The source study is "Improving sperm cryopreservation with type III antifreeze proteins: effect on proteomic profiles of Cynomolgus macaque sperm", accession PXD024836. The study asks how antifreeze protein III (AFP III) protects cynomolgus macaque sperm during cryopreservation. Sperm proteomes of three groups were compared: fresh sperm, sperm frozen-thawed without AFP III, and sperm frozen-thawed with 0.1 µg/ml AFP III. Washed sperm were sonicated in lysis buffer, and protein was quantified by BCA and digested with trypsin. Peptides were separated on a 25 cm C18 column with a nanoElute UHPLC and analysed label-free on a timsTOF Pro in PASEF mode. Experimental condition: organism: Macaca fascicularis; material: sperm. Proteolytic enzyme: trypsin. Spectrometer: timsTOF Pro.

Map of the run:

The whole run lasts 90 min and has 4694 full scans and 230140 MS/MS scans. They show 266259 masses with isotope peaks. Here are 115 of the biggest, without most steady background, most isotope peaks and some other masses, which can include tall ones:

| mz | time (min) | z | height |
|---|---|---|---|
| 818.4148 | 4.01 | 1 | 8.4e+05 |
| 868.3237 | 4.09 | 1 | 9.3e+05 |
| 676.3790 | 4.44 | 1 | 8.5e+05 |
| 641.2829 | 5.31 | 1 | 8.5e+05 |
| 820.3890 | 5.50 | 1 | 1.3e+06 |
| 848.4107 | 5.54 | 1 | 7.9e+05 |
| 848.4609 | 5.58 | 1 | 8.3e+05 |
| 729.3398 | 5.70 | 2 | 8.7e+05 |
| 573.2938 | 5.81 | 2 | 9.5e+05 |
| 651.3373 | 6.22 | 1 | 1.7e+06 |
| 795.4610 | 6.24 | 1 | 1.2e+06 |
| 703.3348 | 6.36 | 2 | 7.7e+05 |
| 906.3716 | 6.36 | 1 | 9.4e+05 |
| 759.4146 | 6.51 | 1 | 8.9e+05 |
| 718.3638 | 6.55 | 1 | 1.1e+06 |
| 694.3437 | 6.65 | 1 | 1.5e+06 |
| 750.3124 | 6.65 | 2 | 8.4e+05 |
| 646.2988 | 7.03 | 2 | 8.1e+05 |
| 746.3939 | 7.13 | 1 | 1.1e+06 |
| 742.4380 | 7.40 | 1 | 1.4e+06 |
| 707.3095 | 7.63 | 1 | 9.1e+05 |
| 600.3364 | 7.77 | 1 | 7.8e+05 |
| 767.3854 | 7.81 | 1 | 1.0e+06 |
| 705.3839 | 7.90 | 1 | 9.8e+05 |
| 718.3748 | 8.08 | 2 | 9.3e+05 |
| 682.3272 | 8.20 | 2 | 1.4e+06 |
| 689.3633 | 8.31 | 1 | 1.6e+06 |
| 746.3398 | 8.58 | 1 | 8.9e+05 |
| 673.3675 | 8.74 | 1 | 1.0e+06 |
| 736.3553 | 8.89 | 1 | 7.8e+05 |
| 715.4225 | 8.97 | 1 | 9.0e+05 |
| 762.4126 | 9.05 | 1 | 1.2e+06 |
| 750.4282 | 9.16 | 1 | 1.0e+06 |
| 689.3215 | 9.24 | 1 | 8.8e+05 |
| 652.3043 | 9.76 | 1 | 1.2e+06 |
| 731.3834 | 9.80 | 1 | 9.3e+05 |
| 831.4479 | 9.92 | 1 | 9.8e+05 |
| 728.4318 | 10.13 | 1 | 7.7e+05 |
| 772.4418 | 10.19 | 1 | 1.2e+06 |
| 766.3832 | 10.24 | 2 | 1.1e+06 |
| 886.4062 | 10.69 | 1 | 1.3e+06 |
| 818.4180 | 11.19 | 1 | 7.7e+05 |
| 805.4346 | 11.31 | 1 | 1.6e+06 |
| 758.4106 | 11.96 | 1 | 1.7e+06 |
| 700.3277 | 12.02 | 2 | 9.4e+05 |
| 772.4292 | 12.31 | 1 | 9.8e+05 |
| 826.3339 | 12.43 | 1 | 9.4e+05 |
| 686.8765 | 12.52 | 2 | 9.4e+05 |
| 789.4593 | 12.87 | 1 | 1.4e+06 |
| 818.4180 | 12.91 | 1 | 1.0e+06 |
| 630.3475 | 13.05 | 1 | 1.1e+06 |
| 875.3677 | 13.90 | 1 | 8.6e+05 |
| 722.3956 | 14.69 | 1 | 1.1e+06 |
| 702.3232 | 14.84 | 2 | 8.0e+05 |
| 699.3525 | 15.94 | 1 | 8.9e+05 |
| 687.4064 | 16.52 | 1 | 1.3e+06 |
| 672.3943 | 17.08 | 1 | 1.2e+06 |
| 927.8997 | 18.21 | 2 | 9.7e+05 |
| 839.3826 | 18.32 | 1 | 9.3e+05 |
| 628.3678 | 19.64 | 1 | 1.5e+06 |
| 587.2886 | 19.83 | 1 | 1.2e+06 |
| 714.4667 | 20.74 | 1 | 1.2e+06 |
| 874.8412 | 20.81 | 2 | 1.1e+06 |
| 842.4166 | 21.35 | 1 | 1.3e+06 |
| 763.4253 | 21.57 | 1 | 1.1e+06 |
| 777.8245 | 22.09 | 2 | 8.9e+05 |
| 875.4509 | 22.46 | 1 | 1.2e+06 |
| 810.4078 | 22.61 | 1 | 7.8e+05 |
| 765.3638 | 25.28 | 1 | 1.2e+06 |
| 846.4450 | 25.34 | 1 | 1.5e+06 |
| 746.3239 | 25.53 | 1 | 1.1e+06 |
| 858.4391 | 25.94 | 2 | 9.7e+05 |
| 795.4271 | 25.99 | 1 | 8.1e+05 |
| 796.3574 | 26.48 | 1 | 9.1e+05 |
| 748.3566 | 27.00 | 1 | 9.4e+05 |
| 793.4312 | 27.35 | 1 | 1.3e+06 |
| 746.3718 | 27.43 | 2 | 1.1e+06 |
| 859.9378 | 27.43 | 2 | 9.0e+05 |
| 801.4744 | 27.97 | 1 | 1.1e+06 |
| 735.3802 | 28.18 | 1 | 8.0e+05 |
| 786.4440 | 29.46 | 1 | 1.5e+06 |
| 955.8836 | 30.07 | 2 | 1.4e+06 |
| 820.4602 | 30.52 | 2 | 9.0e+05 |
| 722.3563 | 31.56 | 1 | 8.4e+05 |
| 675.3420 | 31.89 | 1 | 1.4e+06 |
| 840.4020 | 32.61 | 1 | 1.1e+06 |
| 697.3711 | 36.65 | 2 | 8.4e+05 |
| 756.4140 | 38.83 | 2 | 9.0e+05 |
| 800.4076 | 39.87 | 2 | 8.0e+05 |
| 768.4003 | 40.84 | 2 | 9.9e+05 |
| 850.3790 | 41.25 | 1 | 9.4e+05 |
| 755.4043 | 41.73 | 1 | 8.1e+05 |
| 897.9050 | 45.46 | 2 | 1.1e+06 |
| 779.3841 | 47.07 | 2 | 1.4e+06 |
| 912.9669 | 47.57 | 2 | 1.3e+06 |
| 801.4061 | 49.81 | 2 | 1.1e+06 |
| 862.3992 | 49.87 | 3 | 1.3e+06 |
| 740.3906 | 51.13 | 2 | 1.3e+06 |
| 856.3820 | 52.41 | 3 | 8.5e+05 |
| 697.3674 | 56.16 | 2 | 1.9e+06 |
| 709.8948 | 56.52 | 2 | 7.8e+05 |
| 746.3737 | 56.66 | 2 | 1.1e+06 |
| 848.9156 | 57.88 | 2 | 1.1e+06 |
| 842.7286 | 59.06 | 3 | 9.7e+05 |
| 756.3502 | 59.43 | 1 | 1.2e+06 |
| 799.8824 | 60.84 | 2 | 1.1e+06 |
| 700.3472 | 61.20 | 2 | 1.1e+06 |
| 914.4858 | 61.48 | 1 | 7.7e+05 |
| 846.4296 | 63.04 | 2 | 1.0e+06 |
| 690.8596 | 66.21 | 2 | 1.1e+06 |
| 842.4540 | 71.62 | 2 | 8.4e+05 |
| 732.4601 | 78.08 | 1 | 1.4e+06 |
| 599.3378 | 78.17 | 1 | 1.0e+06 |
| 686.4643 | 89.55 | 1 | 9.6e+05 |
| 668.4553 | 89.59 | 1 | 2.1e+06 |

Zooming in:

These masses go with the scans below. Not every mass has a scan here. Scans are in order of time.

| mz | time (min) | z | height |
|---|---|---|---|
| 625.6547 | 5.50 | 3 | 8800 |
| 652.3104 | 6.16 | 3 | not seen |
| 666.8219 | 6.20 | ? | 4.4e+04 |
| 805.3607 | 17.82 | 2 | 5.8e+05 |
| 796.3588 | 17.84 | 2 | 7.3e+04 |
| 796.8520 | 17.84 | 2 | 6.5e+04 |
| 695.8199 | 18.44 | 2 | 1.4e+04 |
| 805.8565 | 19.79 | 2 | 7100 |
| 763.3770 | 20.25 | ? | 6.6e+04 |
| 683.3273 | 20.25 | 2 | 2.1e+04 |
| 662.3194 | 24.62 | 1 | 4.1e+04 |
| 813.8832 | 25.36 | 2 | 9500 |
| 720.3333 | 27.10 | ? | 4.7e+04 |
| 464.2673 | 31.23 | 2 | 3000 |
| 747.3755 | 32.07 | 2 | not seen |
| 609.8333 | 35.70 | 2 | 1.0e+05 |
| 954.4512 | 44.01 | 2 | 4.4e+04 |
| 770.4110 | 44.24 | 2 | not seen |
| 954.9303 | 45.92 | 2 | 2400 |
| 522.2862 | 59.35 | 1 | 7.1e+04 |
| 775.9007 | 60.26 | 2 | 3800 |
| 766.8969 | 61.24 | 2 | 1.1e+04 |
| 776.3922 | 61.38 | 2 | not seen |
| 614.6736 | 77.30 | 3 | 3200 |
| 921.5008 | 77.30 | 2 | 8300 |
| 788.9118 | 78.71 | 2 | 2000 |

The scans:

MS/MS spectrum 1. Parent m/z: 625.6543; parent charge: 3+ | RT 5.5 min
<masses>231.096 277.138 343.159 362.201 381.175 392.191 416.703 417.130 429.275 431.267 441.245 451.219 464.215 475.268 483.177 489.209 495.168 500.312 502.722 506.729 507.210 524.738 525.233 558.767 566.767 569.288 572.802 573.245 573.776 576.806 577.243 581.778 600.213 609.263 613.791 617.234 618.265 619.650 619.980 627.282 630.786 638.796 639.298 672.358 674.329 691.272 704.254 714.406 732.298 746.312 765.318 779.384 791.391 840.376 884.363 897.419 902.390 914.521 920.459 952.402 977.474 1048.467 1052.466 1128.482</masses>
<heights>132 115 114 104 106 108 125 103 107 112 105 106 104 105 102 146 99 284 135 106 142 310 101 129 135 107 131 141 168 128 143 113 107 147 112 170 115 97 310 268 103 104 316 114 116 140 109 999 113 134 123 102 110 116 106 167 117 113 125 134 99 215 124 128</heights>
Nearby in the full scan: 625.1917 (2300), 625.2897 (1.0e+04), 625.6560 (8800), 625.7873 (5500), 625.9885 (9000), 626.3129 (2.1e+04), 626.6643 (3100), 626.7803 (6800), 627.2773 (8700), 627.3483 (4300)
Fragment assignments: 429.275 (y4); 500.312 (y5 +A); 714.406 (y7 +DV); 914.521 (y9 +SI); 572.802 (y11²⁺ +ET); 1048.467 (b9); 524.738 (b9²⁺); 638.796 (b11²⁺ +ID); 619.650 (precursor-H2O³⁺); 619.980 (precursor-NH3³⁺); 343.159 (internal DVAG)
Candidate sequences:
- KESKEEETSIDVAGKPK (highly likely, 90%)

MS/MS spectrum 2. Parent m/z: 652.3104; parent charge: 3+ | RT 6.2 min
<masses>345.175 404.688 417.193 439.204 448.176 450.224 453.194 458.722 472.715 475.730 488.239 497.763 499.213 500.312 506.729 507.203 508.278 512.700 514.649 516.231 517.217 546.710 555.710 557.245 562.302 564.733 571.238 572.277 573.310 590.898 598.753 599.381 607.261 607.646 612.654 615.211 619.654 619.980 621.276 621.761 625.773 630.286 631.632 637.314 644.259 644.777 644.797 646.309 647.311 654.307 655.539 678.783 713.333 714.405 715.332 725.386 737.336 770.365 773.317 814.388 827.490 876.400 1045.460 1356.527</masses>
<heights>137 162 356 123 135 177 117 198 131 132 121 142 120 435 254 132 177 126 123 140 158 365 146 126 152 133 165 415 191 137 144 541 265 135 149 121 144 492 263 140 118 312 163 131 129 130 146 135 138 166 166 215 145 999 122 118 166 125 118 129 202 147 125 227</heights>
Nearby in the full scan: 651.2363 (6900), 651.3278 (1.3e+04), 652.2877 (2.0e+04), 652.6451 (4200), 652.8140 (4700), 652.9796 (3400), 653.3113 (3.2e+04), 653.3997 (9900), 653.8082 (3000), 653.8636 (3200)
Fragment assignments: 500.312 (y5); 599.381 (y6 +V); 714.405 (y7 +D); 827.490 (y8 +I); 345.175 (b3 +KES); 564.733 (b9²⁺); 621.276 (b10²⁺ +I); 1356.527 (b11 +D); 678.783 (b11²⁺); 713.333 (b6-H2O); 472.715 (b8-NH3²⁺); 555.710 (b9-H2O²⁺); 572.277 (b10-H3PO4²⁺); 619.654 (precursor-H3PO4³⁺); 646.309 (precursor-H2O³⁺)
Candidate sequences:
- KESKEEETS[Phospho]IDVAGKPK (less likely, 25%)
- KESKEEET[Phospho]SIDVAGKPK (less likely, 5%)

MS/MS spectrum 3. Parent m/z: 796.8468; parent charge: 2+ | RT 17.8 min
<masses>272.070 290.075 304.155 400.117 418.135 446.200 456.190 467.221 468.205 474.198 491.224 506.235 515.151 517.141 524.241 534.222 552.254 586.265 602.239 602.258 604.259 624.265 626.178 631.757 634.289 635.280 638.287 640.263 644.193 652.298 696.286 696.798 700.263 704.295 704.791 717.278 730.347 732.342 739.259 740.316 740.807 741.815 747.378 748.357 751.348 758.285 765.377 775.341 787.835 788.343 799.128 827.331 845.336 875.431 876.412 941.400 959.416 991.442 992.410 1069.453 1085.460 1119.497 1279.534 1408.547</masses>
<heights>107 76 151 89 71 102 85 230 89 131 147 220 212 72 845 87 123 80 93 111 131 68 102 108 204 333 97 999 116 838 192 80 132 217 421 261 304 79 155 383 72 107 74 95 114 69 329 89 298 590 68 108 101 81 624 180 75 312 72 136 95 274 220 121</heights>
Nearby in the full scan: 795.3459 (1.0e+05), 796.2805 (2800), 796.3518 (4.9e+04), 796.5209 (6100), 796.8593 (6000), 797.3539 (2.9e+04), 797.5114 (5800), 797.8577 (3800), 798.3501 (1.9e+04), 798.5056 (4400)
Fragment assignments: 304.155 (y2 +ER); 467.221 (y3 +Y); 524.241 (y4 +G); 652.298 (y5 +Q); 765.377 (y6 +L); 876.412 (y7 +Q[Ammonia-loss]); 991.442 (y8 +D); 1119.497 (y9 +Q); 1279.534 (y10 +C[Carbamidomethyl]); 640.263 (y10²⁺); 1408.547 (y11 +E); 704.791 (y11²⁺); 740.316 (y12²⁺ +A); 474.198 (b4); 602.258 (b5 +Q); 717.278 (b6 +D); 941.400 (b8 +Q[Ammonia-loss]L); 1069.453 (b9 +Q); 506.235 (y4-H2O); 634.289 (y5-H2O); 635.280 (y5-NH3); 747.378 (y6-H2O); 748.357 (y6-NH3); 631.757 (y10-NH3²⁺); 696.286 (y11-NH3²⁺); 456.190 (b4-H2O); 700.263 (b6-NH3); 446.200 (a4); 787.835 (precursor-H2O²⁺); 788.343 (precursor-NH3²⁺); 290.075 (internal EC[Carbamidomethyl]); 418.135 (internal EC[Carbamidomethyl]Q); 468.205 (internal QDQ[Ammonia-loss]L); 515.151 (internal C[Carbamidomethyl]QDQ[Ammonia-loss])
Candidate sequences:
- LAEC[Carbamidomethyl]QDQ[Ammonia-loss]LQGYER (more likely than not, 65%)

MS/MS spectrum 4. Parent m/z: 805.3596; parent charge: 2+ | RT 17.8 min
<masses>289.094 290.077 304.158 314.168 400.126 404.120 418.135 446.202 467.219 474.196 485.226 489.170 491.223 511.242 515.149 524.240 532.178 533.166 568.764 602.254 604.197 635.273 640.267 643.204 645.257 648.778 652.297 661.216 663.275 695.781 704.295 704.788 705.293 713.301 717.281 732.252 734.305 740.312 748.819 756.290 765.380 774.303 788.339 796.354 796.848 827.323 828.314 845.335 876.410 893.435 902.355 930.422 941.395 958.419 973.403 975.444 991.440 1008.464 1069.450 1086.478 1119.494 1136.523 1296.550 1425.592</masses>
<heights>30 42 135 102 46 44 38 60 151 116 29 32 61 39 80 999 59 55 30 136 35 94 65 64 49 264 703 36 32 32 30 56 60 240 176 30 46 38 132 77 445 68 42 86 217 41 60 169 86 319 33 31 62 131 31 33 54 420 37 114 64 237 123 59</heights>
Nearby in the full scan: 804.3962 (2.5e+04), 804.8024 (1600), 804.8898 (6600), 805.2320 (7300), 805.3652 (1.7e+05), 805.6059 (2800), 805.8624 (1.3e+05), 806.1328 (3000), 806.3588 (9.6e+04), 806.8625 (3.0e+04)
Fragment assignments: 304.158 (y2 +ER); 467.219 (y3 +Y); 524.240 (y4 +G); 652.297 (y5 +Q); 765.380 (y6 +L); 893.435 (y7 +Q); 1008.464 (y8 +D); 1136.523 (y9 +Q); 568.764 (y9²⁺); 1296.550 (y10 +C[Carbamidomethyl]); 648.778 (y10²⁺); 1425.592 (y11 +E); 713.301 (y11²⁺); 748.819 (y12²⁺ +A); 314.168 (b3 +LAE); 474.196 (b4 +C[Carbamidomethyl]); 602.254 (b5 +Q); 717.281 (b6 +D); 845.335 (b7 +Q); 958.419 (b8 +L); 1086.478 (b9 +Q); 635.273 (y5-NH3); 876.410 (y7-NH3); 991.440 (y8-NH3); 1119.494 (y9-NH3); 640.267 (y10-NH3²⁺); 704.295 (y11-H2O²⁺); 704.788 (y11-NH3²⁺); 827.323 (b7-H2O); 828.314 (b7-NH3); 941.395 (b8-NH3); 1069.450 (b9-NH3); 446.202 (a4); 930.422 (a8); 796.354 (precursor-H2O²⁺); 796.848 (precursor-NH3²⁺); 289.094 (internal C[Carbamidomethyl]Q); 290.077 (internal EC[Carbamidomethyl]); 400.126 (internal EC[Carbamidomethyl]Q-H2O); 404.120 (internal C[Carbamidomethyl]QD); 418.135 (internal EC[Carbamidomethyl]Q); 485.226 (internal QDQL); 489.170 (internal AEC[Carbamidomethyl]Q); 532.178 (internal C[Carbamidomethyl]QDQ); 705.293 (y11-NH3²⁺ iso1)
Candidate sequences:
- LAEC[Carbamidomethyl]QDQLQGYER (almost certain, 99%)

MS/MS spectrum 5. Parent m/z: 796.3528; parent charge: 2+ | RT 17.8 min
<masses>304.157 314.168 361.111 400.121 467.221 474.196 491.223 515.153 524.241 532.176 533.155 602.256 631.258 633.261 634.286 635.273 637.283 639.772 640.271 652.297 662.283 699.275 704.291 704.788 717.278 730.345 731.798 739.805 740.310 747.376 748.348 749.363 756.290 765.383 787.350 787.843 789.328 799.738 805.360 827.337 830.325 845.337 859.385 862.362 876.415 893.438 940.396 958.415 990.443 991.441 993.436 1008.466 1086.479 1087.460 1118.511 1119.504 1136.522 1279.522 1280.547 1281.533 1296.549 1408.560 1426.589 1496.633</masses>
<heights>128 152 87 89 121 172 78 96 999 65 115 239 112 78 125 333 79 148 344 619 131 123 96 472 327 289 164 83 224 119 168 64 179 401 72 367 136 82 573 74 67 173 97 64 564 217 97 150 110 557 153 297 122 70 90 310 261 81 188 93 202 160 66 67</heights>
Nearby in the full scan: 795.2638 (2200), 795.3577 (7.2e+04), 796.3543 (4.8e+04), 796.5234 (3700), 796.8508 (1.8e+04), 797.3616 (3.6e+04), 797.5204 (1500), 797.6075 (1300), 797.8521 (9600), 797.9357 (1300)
Fragment assignments: none
Candidate sequences: no reliable match

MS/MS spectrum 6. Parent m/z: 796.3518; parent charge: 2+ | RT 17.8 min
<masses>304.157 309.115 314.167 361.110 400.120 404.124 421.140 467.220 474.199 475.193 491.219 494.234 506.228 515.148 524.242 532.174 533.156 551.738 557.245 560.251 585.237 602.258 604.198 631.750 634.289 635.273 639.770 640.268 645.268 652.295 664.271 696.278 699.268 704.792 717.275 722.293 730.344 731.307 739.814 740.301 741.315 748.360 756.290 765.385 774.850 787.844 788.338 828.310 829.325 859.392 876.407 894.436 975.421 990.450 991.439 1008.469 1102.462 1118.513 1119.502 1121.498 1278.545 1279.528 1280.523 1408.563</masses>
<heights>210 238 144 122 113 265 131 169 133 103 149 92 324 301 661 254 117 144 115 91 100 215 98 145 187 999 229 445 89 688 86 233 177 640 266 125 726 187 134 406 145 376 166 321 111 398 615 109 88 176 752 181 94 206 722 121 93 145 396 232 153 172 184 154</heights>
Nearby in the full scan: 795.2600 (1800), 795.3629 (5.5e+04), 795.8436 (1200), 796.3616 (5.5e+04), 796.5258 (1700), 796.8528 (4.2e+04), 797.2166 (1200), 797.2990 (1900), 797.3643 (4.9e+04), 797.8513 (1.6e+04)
Against scan 4, this peptide measures about 18.02 Da lighter. The peaks in common include scan 4's b3, b4, b5, y2, y3, y4, y5 and y6. Shifted by that mass, divided by the ion's charge: that scan's b6 to 699.268, y8 to 990.450, y9 to 1118.513, y10 to 1278.545, y10²⁺ to 639.770.
Fragment assignments: 304.157 (y2 +ER); 467.220 (y3 +Y); 524.242 (y4 +G); 652.295 (y5 +Q); 765.385 (y6 +L); 990.450 (y8 +D[Dehydrated]Q); 1118.513 (y9 +Q); 1278.545 (y10 +C[Carbamidomethyl]); 639.770 (y10²⁺); 739.814 (y12²⁺ +AE); 314.167 (b3 +LAE); 474.199 (b4 +C[Carbamidomethyl]); 602.258 (b5 +Q); 699.268 (b6 +D[Dehydrated]); 506.228 (y4-H2O); 634.289 (y5-H2O); 635.273 (y5-NH3); 748.360 (y6-NH3); 876.407 (y7-NH3); 731.307 (y12-NH3²⁺); 585.237 (b5-NH3); 787.844 (precursor-NH3²⁺); 515.148 (internal EC[Carbamidomethyl]QD[Dehydrated])
Candidate sequences:
- LAEC[Carbamidomethyl]QD[Dehydrated]QLQGYER (highly likely, 90%)

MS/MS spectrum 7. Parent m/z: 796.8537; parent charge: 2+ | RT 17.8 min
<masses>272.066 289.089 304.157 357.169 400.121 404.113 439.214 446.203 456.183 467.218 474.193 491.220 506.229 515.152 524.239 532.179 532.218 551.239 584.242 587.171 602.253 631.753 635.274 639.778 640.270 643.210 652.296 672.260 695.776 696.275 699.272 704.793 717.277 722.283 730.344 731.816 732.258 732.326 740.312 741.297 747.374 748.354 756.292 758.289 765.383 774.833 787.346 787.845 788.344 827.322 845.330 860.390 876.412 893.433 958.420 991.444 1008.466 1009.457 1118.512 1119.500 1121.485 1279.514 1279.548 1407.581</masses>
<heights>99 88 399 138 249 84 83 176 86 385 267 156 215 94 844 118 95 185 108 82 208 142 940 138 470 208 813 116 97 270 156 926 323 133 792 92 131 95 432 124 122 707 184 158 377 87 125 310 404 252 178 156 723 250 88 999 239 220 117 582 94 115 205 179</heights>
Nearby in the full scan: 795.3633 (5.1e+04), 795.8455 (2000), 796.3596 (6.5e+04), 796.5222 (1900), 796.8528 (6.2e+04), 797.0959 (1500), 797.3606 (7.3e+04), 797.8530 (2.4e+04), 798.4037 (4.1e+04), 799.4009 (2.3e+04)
Fragment assignments: 304.157 (y2 +ER); 467.218 (y3 +Y); 524.239 (y4 +G); 635.274 (y5 +Q[Ammonia-loss]); 748.354 (y6 +L); 876.412 (y7 +Q); 991.444 (y8 +D); 1119.500 (y9 +Q); 1279.548 (y10 +C[Carbamidomethyl]); 640.270 (y10²⁺); 704.793 (y11²⁺ +E); 740.312 (y12²⁺ +A); 474.193 (b4); 602.253 (b5 +Q); 717.277 (b6 +D); 845.330 (b7 +Q); 958.420 (b8 +L); 506.229 (y4-H2O); 730.344 (y6-H2O); 551.239 (y9-H2O²⁺); 631.753 (y10-NH3²⁺); 695.776 (y11-H2O²⁺); 696.275 (y11-NH3²⁺); 456.183 (b4-H2O); 584.242 (b5-H2O); 699.272 (b6-H2O); 827.322 (b7-H2O); 446.203 (a4); 787.845 (precursor-H2O²⁺); 788.344 (precursor-NH3²⁺); 532.179 (internal C[Carbamidomethyl]QDQ)
Candidate sequences:
- LAEC[Carbamidomethyl]QDQLQ[Ammonia-loss]GYER (less likely, 30%)
- LAEC[Carbamidomethyl]QDQ[Ammonia-loss]LQGYER (less likely, 5%)

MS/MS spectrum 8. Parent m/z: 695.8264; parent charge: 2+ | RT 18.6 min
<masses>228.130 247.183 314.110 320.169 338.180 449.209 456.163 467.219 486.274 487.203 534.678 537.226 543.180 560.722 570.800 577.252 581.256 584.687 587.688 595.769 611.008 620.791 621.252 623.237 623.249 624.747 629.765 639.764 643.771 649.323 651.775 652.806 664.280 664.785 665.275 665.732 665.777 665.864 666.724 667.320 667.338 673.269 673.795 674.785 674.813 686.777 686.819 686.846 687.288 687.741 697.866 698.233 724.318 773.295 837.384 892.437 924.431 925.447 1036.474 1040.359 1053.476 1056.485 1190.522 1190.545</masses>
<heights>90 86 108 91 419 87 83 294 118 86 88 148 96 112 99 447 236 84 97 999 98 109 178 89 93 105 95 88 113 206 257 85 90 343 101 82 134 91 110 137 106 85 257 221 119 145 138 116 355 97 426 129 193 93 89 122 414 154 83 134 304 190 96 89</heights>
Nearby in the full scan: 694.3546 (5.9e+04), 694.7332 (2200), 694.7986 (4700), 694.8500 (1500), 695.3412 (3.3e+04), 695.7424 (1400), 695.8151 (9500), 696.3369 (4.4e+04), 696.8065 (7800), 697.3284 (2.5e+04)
Fragment assignments: 577.252 (y5); 724.318 (y6 +F); 924.431 (y8 +SL); 1053.476 (y9 +E); 1190.545 (y10 +H); 595.769 (y10²⁺); 338.180 (b3 +SLH); 467.219 (b4 +E); 667.338 (b6 +SL); 320.169 (b3-H2O); 449.209 (b4-H2O); 649.323 (b6-H2O); 686.819 (precursor-H2O²⁺)
Candidate sequences:
- SLHESLFGEESR (highly likely, 90%)

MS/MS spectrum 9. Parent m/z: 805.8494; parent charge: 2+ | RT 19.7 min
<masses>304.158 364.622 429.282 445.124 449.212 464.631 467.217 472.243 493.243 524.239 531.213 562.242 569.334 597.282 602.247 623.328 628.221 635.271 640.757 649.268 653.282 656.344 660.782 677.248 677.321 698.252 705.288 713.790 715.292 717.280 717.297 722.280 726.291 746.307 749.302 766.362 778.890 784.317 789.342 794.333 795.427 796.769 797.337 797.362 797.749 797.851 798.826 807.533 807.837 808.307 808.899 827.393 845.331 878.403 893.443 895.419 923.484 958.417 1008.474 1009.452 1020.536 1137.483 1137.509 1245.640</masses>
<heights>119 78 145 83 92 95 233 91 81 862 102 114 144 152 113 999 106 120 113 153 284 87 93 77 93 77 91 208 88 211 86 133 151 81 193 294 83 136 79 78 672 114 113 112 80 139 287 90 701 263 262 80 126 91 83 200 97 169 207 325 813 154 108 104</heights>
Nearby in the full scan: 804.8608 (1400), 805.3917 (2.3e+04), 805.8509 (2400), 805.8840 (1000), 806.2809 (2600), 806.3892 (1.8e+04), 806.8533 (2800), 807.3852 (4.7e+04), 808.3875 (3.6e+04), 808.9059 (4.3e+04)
Relative to scan 4, the neutral mass is about 0.98 Da heavier. Shared peaks include scan 4's b5, b6, b7, b8, y2, y3 and y4. Moved by the same mass, divided by the ion's charge: that scan's y5 to 653.282, y6 to 766.362, y8 to 1009.452, y9 to 1137.509, y10²⁺ to 649.268.
Fragment assignments: 304.158 (y2 +ER); 467.217 (y3 +Y); 524.239 (y4 +G); 653.282 (y5 +Q[Deamidated]); 766.362 (y6 +L); 1009.452 (y8 +DQ); 1137.509 (y9 +Q); 649.268 (y10²⁺ +C[Carbamidomethyl]); 713.790 (y11²⁺ +E); 749.302 (y12²⁺ +A); 602.247 (b5); 717.280 (b6 +D); 845.331 (b7 +Q); 958.417 (b8 +L); 449.212 (y3-H2O); 635.271 (y5-H2O); 640.757 (y10-NH3²⁺); 797.337 (precursor-NH3²⁺)
Candidate sequences:
- LAEC[Carbamidomethyl]QDQLQ[Deamidated]GYER (almost certain, 99%)

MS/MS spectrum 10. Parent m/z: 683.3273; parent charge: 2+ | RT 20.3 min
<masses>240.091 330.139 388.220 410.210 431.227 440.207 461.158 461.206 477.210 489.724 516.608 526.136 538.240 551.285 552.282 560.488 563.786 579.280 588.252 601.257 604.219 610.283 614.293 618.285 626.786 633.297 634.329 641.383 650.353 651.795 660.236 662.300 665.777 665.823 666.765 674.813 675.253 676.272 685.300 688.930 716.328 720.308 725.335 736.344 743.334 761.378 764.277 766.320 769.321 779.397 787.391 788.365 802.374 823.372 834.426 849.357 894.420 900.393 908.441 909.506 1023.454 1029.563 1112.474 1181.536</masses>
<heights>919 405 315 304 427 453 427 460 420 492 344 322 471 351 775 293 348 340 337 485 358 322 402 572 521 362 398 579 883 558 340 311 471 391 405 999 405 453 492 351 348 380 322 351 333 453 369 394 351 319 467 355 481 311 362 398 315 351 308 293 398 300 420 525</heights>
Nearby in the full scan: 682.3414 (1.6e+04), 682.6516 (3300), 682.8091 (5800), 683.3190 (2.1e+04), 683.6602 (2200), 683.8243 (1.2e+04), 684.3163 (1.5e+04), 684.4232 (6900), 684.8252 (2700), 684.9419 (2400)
Fragment assignments: 388.220 (y4); 551.285 (y5 +Y); 650.353 (y6 +V); 779.397 (y7 +E); 908.441 (y8 +E); 1023.454 (y9 +D); 1181.536 (y11 +AS); 626.786 (y12²⁺ +A); 761.378 (y7-H2O); 618.285 (y12-NH3²⁺); 440.207 (b5-H2O); 674.813 (precursor-NH3²⁺)
Candidate sequences:
- LAASDEEVYAAAR (almost certain, 98%)

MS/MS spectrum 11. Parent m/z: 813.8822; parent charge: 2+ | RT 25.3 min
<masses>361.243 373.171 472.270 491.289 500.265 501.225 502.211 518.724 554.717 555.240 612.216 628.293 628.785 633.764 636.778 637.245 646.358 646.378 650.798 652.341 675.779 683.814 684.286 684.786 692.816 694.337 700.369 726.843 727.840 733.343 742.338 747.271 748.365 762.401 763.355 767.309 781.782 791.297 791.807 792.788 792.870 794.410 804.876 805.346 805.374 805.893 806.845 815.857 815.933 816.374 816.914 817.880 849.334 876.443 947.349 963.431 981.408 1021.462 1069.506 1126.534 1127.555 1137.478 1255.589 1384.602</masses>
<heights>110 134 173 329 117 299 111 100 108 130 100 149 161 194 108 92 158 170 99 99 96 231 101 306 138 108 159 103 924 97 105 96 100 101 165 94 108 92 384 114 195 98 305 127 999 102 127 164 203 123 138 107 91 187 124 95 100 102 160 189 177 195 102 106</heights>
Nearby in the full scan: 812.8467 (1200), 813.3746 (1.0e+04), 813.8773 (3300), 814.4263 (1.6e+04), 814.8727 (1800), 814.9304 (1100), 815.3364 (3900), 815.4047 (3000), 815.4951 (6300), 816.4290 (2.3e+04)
Fragment assignments: 361.243 (y3 +TIK); 646.378 (y6 +GVE); 1069.506 (y10); 1126.534 (y11 +G); 1255.589 (y12 +E); 628.293 (y12²⁺); 727.840 (y14²⁺ +AQ); 763.355 (y15²⁺ +A); 501.225 (b5); 981.408 (b10); 1137.478 (b12 +GV); 633.764 (b13²⁺ +E); 684.286 (b14²⁺ +T); 472.270 (y4-H2O); 683.814 (y13-NH3²⁺); 849.334 (b9-NH3); 675.779 (b14-NH3²⁺); 804.876 (precursor-H2O²⁺); 805.374 (precursor-NH3²⁺)
Candidate sequences:
- TAAQEGGHNDGVETIK (almost certain, 99%)

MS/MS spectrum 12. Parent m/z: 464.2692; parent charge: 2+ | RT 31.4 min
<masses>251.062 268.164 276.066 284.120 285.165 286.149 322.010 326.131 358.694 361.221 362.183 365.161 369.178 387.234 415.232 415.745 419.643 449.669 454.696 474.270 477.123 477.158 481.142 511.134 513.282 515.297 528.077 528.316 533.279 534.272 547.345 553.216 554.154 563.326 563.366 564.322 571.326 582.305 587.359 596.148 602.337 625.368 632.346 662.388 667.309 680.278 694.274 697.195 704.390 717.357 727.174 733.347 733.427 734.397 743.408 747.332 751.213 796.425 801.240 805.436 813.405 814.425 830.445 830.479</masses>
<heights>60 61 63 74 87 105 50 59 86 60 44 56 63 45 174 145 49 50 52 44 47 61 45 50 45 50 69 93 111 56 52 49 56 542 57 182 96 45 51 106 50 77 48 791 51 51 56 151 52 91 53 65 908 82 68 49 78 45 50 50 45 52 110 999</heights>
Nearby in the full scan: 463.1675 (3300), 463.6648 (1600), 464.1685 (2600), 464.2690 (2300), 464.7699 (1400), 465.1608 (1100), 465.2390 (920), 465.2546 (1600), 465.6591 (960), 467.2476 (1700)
Fragment assignments: 563.326 (y4); 662.388 (y5 +V); 733.427 (y6 +A); 830.479 (y7 +P); 415.745 (y7²⁺); 625.368 (b6); 285.165 (y2-H2O); 286.149 (y2-NH3); 268.164 (internal PAV); 415.232 (internal PAVF); 528.316 (internal PAVFL)
Candidate sequences:
- PPAVFLQR (almost certain, 99%)

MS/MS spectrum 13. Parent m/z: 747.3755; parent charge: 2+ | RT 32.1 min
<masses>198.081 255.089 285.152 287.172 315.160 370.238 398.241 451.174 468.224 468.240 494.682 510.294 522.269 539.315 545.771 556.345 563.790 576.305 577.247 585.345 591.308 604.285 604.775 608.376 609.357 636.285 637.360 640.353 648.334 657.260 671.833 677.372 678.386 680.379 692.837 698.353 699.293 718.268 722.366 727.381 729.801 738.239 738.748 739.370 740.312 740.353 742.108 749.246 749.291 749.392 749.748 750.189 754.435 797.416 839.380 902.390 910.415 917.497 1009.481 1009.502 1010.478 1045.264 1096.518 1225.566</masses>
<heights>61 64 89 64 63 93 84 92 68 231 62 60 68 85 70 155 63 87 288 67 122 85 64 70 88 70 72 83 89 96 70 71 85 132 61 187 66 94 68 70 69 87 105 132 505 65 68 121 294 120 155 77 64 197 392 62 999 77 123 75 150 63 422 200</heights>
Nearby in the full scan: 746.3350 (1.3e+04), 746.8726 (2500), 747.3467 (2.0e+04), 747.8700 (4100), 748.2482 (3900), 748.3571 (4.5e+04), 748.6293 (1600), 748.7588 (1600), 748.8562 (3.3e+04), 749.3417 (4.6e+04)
Fragment assignments: 577.247 (y5); 740.312 (y6 +Y); 839.380 (y7 +V); 910.415 (y8 +A); 1009.481 (y9 +V); 1096.518 (y10 +S); 398.241 (b4); 754.435 (b8); 917.497 (b9 +Y); 468.240 (b5-NH3); 637.360 (b7-H2O); 370.238 (a4); 285.152 (internal GVQ); 315.160 (internal VQS); 451.174 (internal YSEA); 1010.478 (y9 iso1)
Candidate sequences:
- LGVQSVAVYSEADR (highly likely, 90%)

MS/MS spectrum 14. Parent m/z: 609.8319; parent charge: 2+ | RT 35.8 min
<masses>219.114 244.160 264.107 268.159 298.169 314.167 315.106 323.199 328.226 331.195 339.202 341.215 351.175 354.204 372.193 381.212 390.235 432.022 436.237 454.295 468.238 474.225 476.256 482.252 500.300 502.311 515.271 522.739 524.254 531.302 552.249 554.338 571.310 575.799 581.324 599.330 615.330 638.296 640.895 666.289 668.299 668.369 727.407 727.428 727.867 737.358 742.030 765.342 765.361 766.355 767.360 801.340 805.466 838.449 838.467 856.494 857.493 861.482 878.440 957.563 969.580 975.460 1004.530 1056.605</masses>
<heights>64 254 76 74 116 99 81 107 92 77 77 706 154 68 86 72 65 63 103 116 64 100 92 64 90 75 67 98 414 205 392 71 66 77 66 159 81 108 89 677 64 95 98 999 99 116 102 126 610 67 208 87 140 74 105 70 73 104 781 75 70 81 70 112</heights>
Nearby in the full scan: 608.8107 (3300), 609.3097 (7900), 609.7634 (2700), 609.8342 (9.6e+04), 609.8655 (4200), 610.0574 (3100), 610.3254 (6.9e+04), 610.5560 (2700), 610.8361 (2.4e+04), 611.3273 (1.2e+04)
Fragment assignments: 244.160 (y2 +PK); 341.215 (y3 +P); 454.295 (y4 +I); 861.482 (y8); 552.249 (b5); 666.289 (b6 +N); 765.361 (b7 +V); 878.440 (b8 +I); 524.254 (a5); 638.296 (a6); 737.358 (a7); 351.175 (internal HNV)
Candidate sequences:
- Q[Ammonia-loss]VFGHNVIPPK (less likely, 30%)

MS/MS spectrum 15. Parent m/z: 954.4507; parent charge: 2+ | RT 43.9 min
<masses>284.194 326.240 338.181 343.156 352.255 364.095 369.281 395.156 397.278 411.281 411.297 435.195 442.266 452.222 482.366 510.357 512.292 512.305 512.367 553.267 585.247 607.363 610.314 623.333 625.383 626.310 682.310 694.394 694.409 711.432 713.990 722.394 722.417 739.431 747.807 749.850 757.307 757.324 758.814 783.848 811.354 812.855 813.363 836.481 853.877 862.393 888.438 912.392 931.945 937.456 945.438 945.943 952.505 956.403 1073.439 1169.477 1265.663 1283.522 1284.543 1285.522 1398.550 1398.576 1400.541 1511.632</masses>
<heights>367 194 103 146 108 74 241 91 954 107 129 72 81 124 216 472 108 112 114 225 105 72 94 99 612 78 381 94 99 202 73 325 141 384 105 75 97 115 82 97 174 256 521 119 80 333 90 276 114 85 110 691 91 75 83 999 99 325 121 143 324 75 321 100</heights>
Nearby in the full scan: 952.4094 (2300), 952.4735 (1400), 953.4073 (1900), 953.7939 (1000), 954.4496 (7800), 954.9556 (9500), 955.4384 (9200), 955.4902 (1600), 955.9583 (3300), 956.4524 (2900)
Fragment assignments: 338.181 (y2 +YR); 452.222 (y3 +N); 553.267 (y4 +T); 682.310 (y5 +E); 811.354 (y6 +E); 912.392 (y7 +T); 1169.477 (y9 +PC[Carbamidomethyl]); 585.247 (y9²⁺); 1283.522 (y10 +N); 1398.550 (y11 +D); 1511.632 (y12 +L); 812.855 (y13²⁺ +L); 862.393 (y14²⁺ +V); 284.194 (b3 +ALV); 397.278 (b4 +L); 510.357 (b5 +L); 625.383 (b6 +D); 739.431 (b7 +N); 836.481 (b8 +P); 435.195 (y3-NH3); 747.807 (y12-NH3²⁺); 853.877 (y14-NH3²⁺); 722.394 (b7-NH3); 369.281 (a4); 482.366 (a5); 711.432 (a7); 945.438 (precursor-H2O²⁺); 945.943 (precursor-NH3²⁺); 326.240 (internal LVL); 343.156 (internal LDN)
Candidate sequences:
- ALVLLDNPC[Carbamidomethyl]TEETNYR (almost certain, 99%)

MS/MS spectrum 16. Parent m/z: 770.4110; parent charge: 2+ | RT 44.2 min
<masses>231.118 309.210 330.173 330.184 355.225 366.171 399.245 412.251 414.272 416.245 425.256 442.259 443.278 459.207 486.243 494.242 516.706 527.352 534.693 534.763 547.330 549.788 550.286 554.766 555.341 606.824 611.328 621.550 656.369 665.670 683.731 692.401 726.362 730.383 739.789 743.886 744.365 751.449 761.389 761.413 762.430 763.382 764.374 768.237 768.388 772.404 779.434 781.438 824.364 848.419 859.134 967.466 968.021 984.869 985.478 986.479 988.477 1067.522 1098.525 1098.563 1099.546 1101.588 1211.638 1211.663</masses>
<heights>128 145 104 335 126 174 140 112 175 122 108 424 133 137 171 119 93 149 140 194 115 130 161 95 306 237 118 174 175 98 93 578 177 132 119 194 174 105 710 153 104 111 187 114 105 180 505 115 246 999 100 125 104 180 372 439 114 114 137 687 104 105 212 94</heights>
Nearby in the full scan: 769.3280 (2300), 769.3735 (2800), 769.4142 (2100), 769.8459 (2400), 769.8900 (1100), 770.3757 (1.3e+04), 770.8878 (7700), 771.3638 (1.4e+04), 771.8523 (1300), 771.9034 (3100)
Fragment assignments: 761.389 (y7); 848.419 (y8 +S); 985.478 (y9 +H); 1098.563 (y10 +L); 549.788 (y10²⁺); 1211.638 (y11 +I); 442.259 (b5); 555.341 (b6 +L); 692.401 (b7 +H); 779.434 (b8 +S); 744.365 (y7-NH3); 967.466 (y9-H2O); 527.352 (a6); 761.413 (precursor-H2O²⁺); 550.286 (y10²⁺ iso1); 986.479 (y9 iso1)
Candidate sequences:
- SAAVILHSPLTSGMR (highly likely, 90%)

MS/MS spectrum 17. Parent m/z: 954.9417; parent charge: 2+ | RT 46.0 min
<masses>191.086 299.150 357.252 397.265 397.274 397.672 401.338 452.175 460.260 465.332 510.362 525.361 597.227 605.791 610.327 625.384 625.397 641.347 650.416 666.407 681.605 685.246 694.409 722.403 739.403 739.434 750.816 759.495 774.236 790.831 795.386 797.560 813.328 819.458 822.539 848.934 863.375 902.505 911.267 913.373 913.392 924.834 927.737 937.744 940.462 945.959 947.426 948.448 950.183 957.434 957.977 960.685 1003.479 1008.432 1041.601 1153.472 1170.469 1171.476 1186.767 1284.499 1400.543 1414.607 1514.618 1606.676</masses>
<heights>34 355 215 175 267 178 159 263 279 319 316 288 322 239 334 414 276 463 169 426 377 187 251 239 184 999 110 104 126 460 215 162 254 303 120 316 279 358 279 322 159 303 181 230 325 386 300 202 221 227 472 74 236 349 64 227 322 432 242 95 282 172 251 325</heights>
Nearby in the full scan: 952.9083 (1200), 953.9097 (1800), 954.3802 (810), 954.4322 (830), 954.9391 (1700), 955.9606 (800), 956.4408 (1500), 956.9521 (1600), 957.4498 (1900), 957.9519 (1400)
Fragment assignments: none
Candidate sequences: not identified

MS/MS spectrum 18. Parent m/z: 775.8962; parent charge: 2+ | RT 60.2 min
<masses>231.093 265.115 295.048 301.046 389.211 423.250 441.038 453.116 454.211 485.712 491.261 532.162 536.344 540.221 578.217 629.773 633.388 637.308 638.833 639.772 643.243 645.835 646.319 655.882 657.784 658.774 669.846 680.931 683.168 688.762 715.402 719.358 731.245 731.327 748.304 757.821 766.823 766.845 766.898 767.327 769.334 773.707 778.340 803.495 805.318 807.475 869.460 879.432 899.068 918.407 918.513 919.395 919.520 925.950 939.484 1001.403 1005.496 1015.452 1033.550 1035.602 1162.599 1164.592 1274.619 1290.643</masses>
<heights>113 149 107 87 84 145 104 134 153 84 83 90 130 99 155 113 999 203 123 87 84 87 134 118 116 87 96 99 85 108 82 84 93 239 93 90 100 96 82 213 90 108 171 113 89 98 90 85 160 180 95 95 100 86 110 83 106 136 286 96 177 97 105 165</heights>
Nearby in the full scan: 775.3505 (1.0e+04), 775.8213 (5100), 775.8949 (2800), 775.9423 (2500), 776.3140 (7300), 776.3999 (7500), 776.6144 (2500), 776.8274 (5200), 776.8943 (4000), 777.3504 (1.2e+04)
Fragment assignments: 423.250 (y3 +YLK); 536.344 (y4 +L); 633.388 (y5 +P); 803.495 (y7 +GI); 918.513 (y8 +D); 1033.550 (y9 +D); 1162.599 (y10 +E); 1290.643 (y11 +Q); 645.835 (y11²⁺); 719.358 (y12²⁺ +F); 389.211 (b3 +LFQ); 748.304 (b6 +EDD); 805.318 (b7 +G); 918.407 (b8 +I); 1015.452 (b9 +P); 637.308 (y11-NH3²⁺); 766.898 (precursor-H2O²⁺); 919.520 (y8 iso1)
Candidate sequences:
- LFQEDDGIPLYLK (almost certain, 99%)

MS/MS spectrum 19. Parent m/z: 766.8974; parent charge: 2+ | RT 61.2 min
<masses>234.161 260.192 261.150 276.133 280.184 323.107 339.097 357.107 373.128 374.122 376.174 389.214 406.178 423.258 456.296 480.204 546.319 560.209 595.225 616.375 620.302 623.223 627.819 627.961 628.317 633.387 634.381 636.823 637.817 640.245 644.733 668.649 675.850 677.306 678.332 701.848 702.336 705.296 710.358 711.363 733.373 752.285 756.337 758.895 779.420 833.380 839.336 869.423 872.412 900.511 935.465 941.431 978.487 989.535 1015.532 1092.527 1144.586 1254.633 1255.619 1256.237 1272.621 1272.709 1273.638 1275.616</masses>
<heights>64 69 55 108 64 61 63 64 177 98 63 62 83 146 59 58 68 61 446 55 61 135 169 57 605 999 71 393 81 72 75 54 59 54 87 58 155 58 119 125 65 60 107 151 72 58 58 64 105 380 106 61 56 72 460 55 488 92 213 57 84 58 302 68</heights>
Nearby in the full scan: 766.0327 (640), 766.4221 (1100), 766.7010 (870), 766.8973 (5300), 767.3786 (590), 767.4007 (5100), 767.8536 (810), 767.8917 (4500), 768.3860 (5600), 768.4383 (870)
Against scan 18, this peptide measures about 18.00 Da lighter. Recurring here: scan 18's b3, y3 and y5. Shifted by that mass, divided by the ion's charge: that scan's y8 to 900.511, y9 to 1015.532, y10 to 1144.586, y11 to 1272.621, y11²⁺ to 636.823.
Fragment assignments: 260.192 (y2 +LK); 423.258 (y3 +Y); 633.387 (y5 +PL); 900.511 (y8 +D[Dehydrated]GI); 1015.532 (y9 +D); 1144.586 (y10 +E); 1272.621 (y11 +Q); 636.823 (y11²⁺); 710.358 (y12²⁺ +F); 389.214 (b3 +LFQ); 616.375 (y5-NH3); 1254.633 (y11-H2O); 1255.619 (y11-NH3); 627.819 (y11-H2O²⁺); 628.317 (y11-NH3²⁺); 701.848 (y12-NH3²⁺); 1092.527 (b10-H2O); 276.133 (internal FQ)
Candidate sequences:
- LFQEDD[Dehydrated]GIPLYLK (highly likely, 85%)

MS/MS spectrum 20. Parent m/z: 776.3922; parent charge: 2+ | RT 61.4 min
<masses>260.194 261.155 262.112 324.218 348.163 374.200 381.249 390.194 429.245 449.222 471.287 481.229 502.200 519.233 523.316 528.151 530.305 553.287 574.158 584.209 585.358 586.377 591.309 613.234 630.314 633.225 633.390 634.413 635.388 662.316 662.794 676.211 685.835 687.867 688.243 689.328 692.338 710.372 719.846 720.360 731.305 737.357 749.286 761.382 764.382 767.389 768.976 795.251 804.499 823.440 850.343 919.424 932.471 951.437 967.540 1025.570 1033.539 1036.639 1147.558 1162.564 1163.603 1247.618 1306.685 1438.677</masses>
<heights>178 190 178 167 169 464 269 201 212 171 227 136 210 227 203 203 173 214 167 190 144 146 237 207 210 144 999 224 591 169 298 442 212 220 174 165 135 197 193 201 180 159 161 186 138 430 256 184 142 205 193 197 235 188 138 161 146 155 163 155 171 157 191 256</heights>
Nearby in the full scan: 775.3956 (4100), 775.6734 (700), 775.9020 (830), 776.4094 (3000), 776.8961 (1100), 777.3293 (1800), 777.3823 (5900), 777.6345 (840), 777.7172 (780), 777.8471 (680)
Against scan 18, the neutral mass is about 0.99 Da heavier. The peaks in common include that scan's y5 and y9. Shifted by that mass, divided by the ion's charge: that scan's b3 to 390.194, b6 to 749.286, y12²⁺ to 719.846.
Fragment assignments: 260.194 (y2 +LK); 633.390 (y5 +PLY); 1033.539 (y9); 1438.677 (y12 +FQ[Deamidated]E); 719.846 (y12²⁺); 261.155 (b2 +LF); 390.194 (b3 +Q[Deamidated]); 519.233 (b4 +E); 749.286 (b6 +DD); 767.389 (precursor-H2O²⁺)
Candidate sequences:
- LFQ[Deamidated]EDDGIPLYLK (almost certain, 99%)

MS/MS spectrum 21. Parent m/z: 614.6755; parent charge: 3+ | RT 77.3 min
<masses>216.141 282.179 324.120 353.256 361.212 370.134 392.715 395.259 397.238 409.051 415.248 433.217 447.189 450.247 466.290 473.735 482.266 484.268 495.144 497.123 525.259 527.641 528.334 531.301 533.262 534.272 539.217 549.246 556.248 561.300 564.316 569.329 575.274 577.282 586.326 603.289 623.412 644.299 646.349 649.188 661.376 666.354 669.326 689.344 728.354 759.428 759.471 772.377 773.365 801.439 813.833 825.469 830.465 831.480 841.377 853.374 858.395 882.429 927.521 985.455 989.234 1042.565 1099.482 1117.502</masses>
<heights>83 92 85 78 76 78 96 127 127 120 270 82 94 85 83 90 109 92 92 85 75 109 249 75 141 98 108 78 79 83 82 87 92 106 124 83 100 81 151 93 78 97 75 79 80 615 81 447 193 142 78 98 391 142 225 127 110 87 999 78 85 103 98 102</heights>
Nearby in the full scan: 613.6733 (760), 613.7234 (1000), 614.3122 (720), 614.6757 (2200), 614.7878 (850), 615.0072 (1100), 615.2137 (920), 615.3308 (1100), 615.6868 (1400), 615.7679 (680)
Fragment assignments: 533.262 (y4); 646.349 (y5 +L); 759.428 (y6 +L); 830.465 (y7 +A); 927.521 (y8 +P); 415.248 (b4); 528.334 (b5 +I); 801.439 (b7 +LC[Carbamidomethyl]); 397.238 (b4-H2O); 623.412 (b6-H2O); 282.179 (internal PAL); 395.259 (internal PALL)
Candidate sequences:
- IITSILC[Carbamidomethyl]NPALLAEWK (almost certain, 99%)

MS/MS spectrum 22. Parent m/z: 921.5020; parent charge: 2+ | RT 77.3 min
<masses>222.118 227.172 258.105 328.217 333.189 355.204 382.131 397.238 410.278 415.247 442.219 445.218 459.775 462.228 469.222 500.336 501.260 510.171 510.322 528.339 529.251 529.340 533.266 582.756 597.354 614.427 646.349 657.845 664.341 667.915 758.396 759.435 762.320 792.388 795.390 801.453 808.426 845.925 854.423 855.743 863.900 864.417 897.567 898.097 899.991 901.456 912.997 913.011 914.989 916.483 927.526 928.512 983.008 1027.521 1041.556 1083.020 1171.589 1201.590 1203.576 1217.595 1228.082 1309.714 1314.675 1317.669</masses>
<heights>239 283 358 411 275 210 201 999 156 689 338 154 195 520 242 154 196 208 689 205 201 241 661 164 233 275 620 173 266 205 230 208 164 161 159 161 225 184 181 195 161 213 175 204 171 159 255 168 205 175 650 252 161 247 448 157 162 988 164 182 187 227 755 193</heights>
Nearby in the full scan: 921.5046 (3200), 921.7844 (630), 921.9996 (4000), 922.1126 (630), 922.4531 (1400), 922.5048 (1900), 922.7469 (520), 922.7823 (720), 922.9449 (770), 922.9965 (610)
The same neutral mass as scan 21, in a different charge state and at about the same time. The peaks in common include scan 21's b4, b5, b7, y4, y5, y6 and y8.
Fragment assignments: 333.189 (y2 +WK); 462.228 (y3 +E); 533.266 (y4 +A); 646.349 (y5 +L); 759.435 (y6 +L); 927.526 (y8 +PA); 1041.556 (y9 +N); 1201.590 (y10 +C[Carbamidomethyl]); 1314.675 (y11 +L); 657.845 (y11²⁺); 808.426 (y14²⁺ +TSI); 227.172 (b2 +II); 328.217 (b3 +T); 415.247 (b4 +S); 528.339 (b5 +I); 801.453 (b7 +LC[Carbamidomethyl]); 397.238 (b4-H2O); 510.322 (b5-H2O); 500.336 (a5); 912.997 (precursor-NH3²⁺)
Candidate sequences:
- IITSILC[Carbamidomethyl]NPALLAEWK (almost certain, 99%)

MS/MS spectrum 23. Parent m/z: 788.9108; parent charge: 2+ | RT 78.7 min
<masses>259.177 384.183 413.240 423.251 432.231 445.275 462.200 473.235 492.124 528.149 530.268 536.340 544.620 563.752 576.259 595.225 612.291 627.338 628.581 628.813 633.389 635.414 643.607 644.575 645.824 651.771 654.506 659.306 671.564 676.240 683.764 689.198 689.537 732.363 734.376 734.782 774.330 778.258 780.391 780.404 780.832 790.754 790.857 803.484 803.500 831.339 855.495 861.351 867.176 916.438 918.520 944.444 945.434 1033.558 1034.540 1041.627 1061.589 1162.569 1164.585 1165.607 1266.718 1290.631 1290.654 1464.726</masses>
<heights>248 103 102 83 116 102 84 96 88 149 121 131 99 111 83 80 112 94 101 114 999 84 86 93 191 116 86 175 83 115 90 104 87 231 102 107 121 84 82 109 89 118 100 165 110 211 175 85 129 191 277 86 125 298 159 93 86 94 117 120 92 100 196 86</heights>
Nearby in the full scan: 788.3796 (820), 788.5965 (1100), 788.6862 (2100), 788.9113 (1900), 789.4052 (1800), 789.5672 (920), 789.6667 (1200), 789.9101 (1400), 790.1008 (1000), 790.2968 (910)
Compared with scan 18, the neutral mass is about 26.03 Da heavier. The peaks in common include that scan's y4, y5, y7, y8, y9, y11 and y11²⁺. Shifted by that mass: that scan's b6 to 774.330, b7 to 831.339, b8 to 944.444.
Fragment assignments: 536.340 (y4); 633.389 (y5 +P); 803.500 (y7 +GI); 918.520 (y8 +D); 1033.558 (y9 +D); 1290.654 (y11 +QE); 645.824 (y11²⁺); 659.306 (b5); 774.330 (b6 +D); 831.339 (b7 +G); 944.444 (b8 +I); 259.177 (a2); 916.438 (a8); 780.404 (precursor-NH3²⁺)
Candidate sequences:
- [Delta:H(2)C(2)]-LFQEDDGIPLYLK (more likely than not, 80%)

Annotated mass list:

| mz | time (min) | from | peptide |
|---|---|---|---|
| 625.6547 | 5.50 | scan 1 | KESKEEETSIDVAGKPK |
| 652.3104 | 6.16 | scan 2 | KESKEEETS[Phospho]IDVAGKPK (only a guess) |
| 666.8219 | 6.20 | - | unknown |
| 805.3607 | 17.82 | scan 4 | LAEC[Carbamidomethyl]QDQLQGYER |
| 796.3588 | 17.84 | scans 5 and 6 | LAEC[Carbamidomethyl]QD[Dehydrated]QLQGYER |
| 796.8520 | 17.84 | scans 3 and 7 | LAEC[Carbamidomethyl]QDQ[Ammonia-loss]LQGYER (uncertain) |
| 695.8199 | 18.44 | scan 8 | SLHESLFGEESR |
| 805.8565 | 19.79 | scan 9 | LAEC[Carbamidomethyl]QDQLQ[Deamidated]GYER |
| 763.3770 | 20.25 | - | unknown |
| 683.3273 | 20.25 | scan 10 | LAASDEEVYAAAR |
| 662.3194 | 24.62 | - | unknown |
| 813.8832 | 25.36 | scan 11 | TAAQEGGHNDGVETIK |
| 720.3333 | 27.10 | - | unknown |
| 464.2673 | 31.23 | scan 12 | PPAVFLQR |
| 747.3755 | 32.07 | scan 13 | LGVQSVAVYSEADR |
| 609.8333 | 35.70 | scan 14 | Q[Ammonia-loss]VFGHNVIPPK (only a guess) |
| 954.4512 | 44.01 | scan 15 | ALVLLDNPC[Carbamidomethyl]TEETNYR |
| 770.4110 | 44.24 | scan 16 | SAAVILHSPLTSGMR |
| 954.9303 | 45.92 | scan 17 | unknown |
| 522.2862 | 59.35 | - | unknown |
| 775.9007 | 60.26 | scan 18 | LFQEDDGIPLYLK |
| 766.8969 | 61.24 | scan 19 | LFQEDD[Dehydrated]GIPLYLK |
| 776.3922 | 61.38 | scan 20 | LFQ[Deamidated]EDDGIPLYLK |
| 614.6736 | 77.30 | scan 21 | IITSILC[Carbamidomethyl]NPALLAEWK |
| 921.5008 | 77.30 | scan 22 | IITSILC[Carbamidomethyl]NPALLAEWK |
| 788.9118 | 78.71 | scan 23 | [Delta:H(2)C(2)]-LFQEDDGIPLYLK (uncertain) |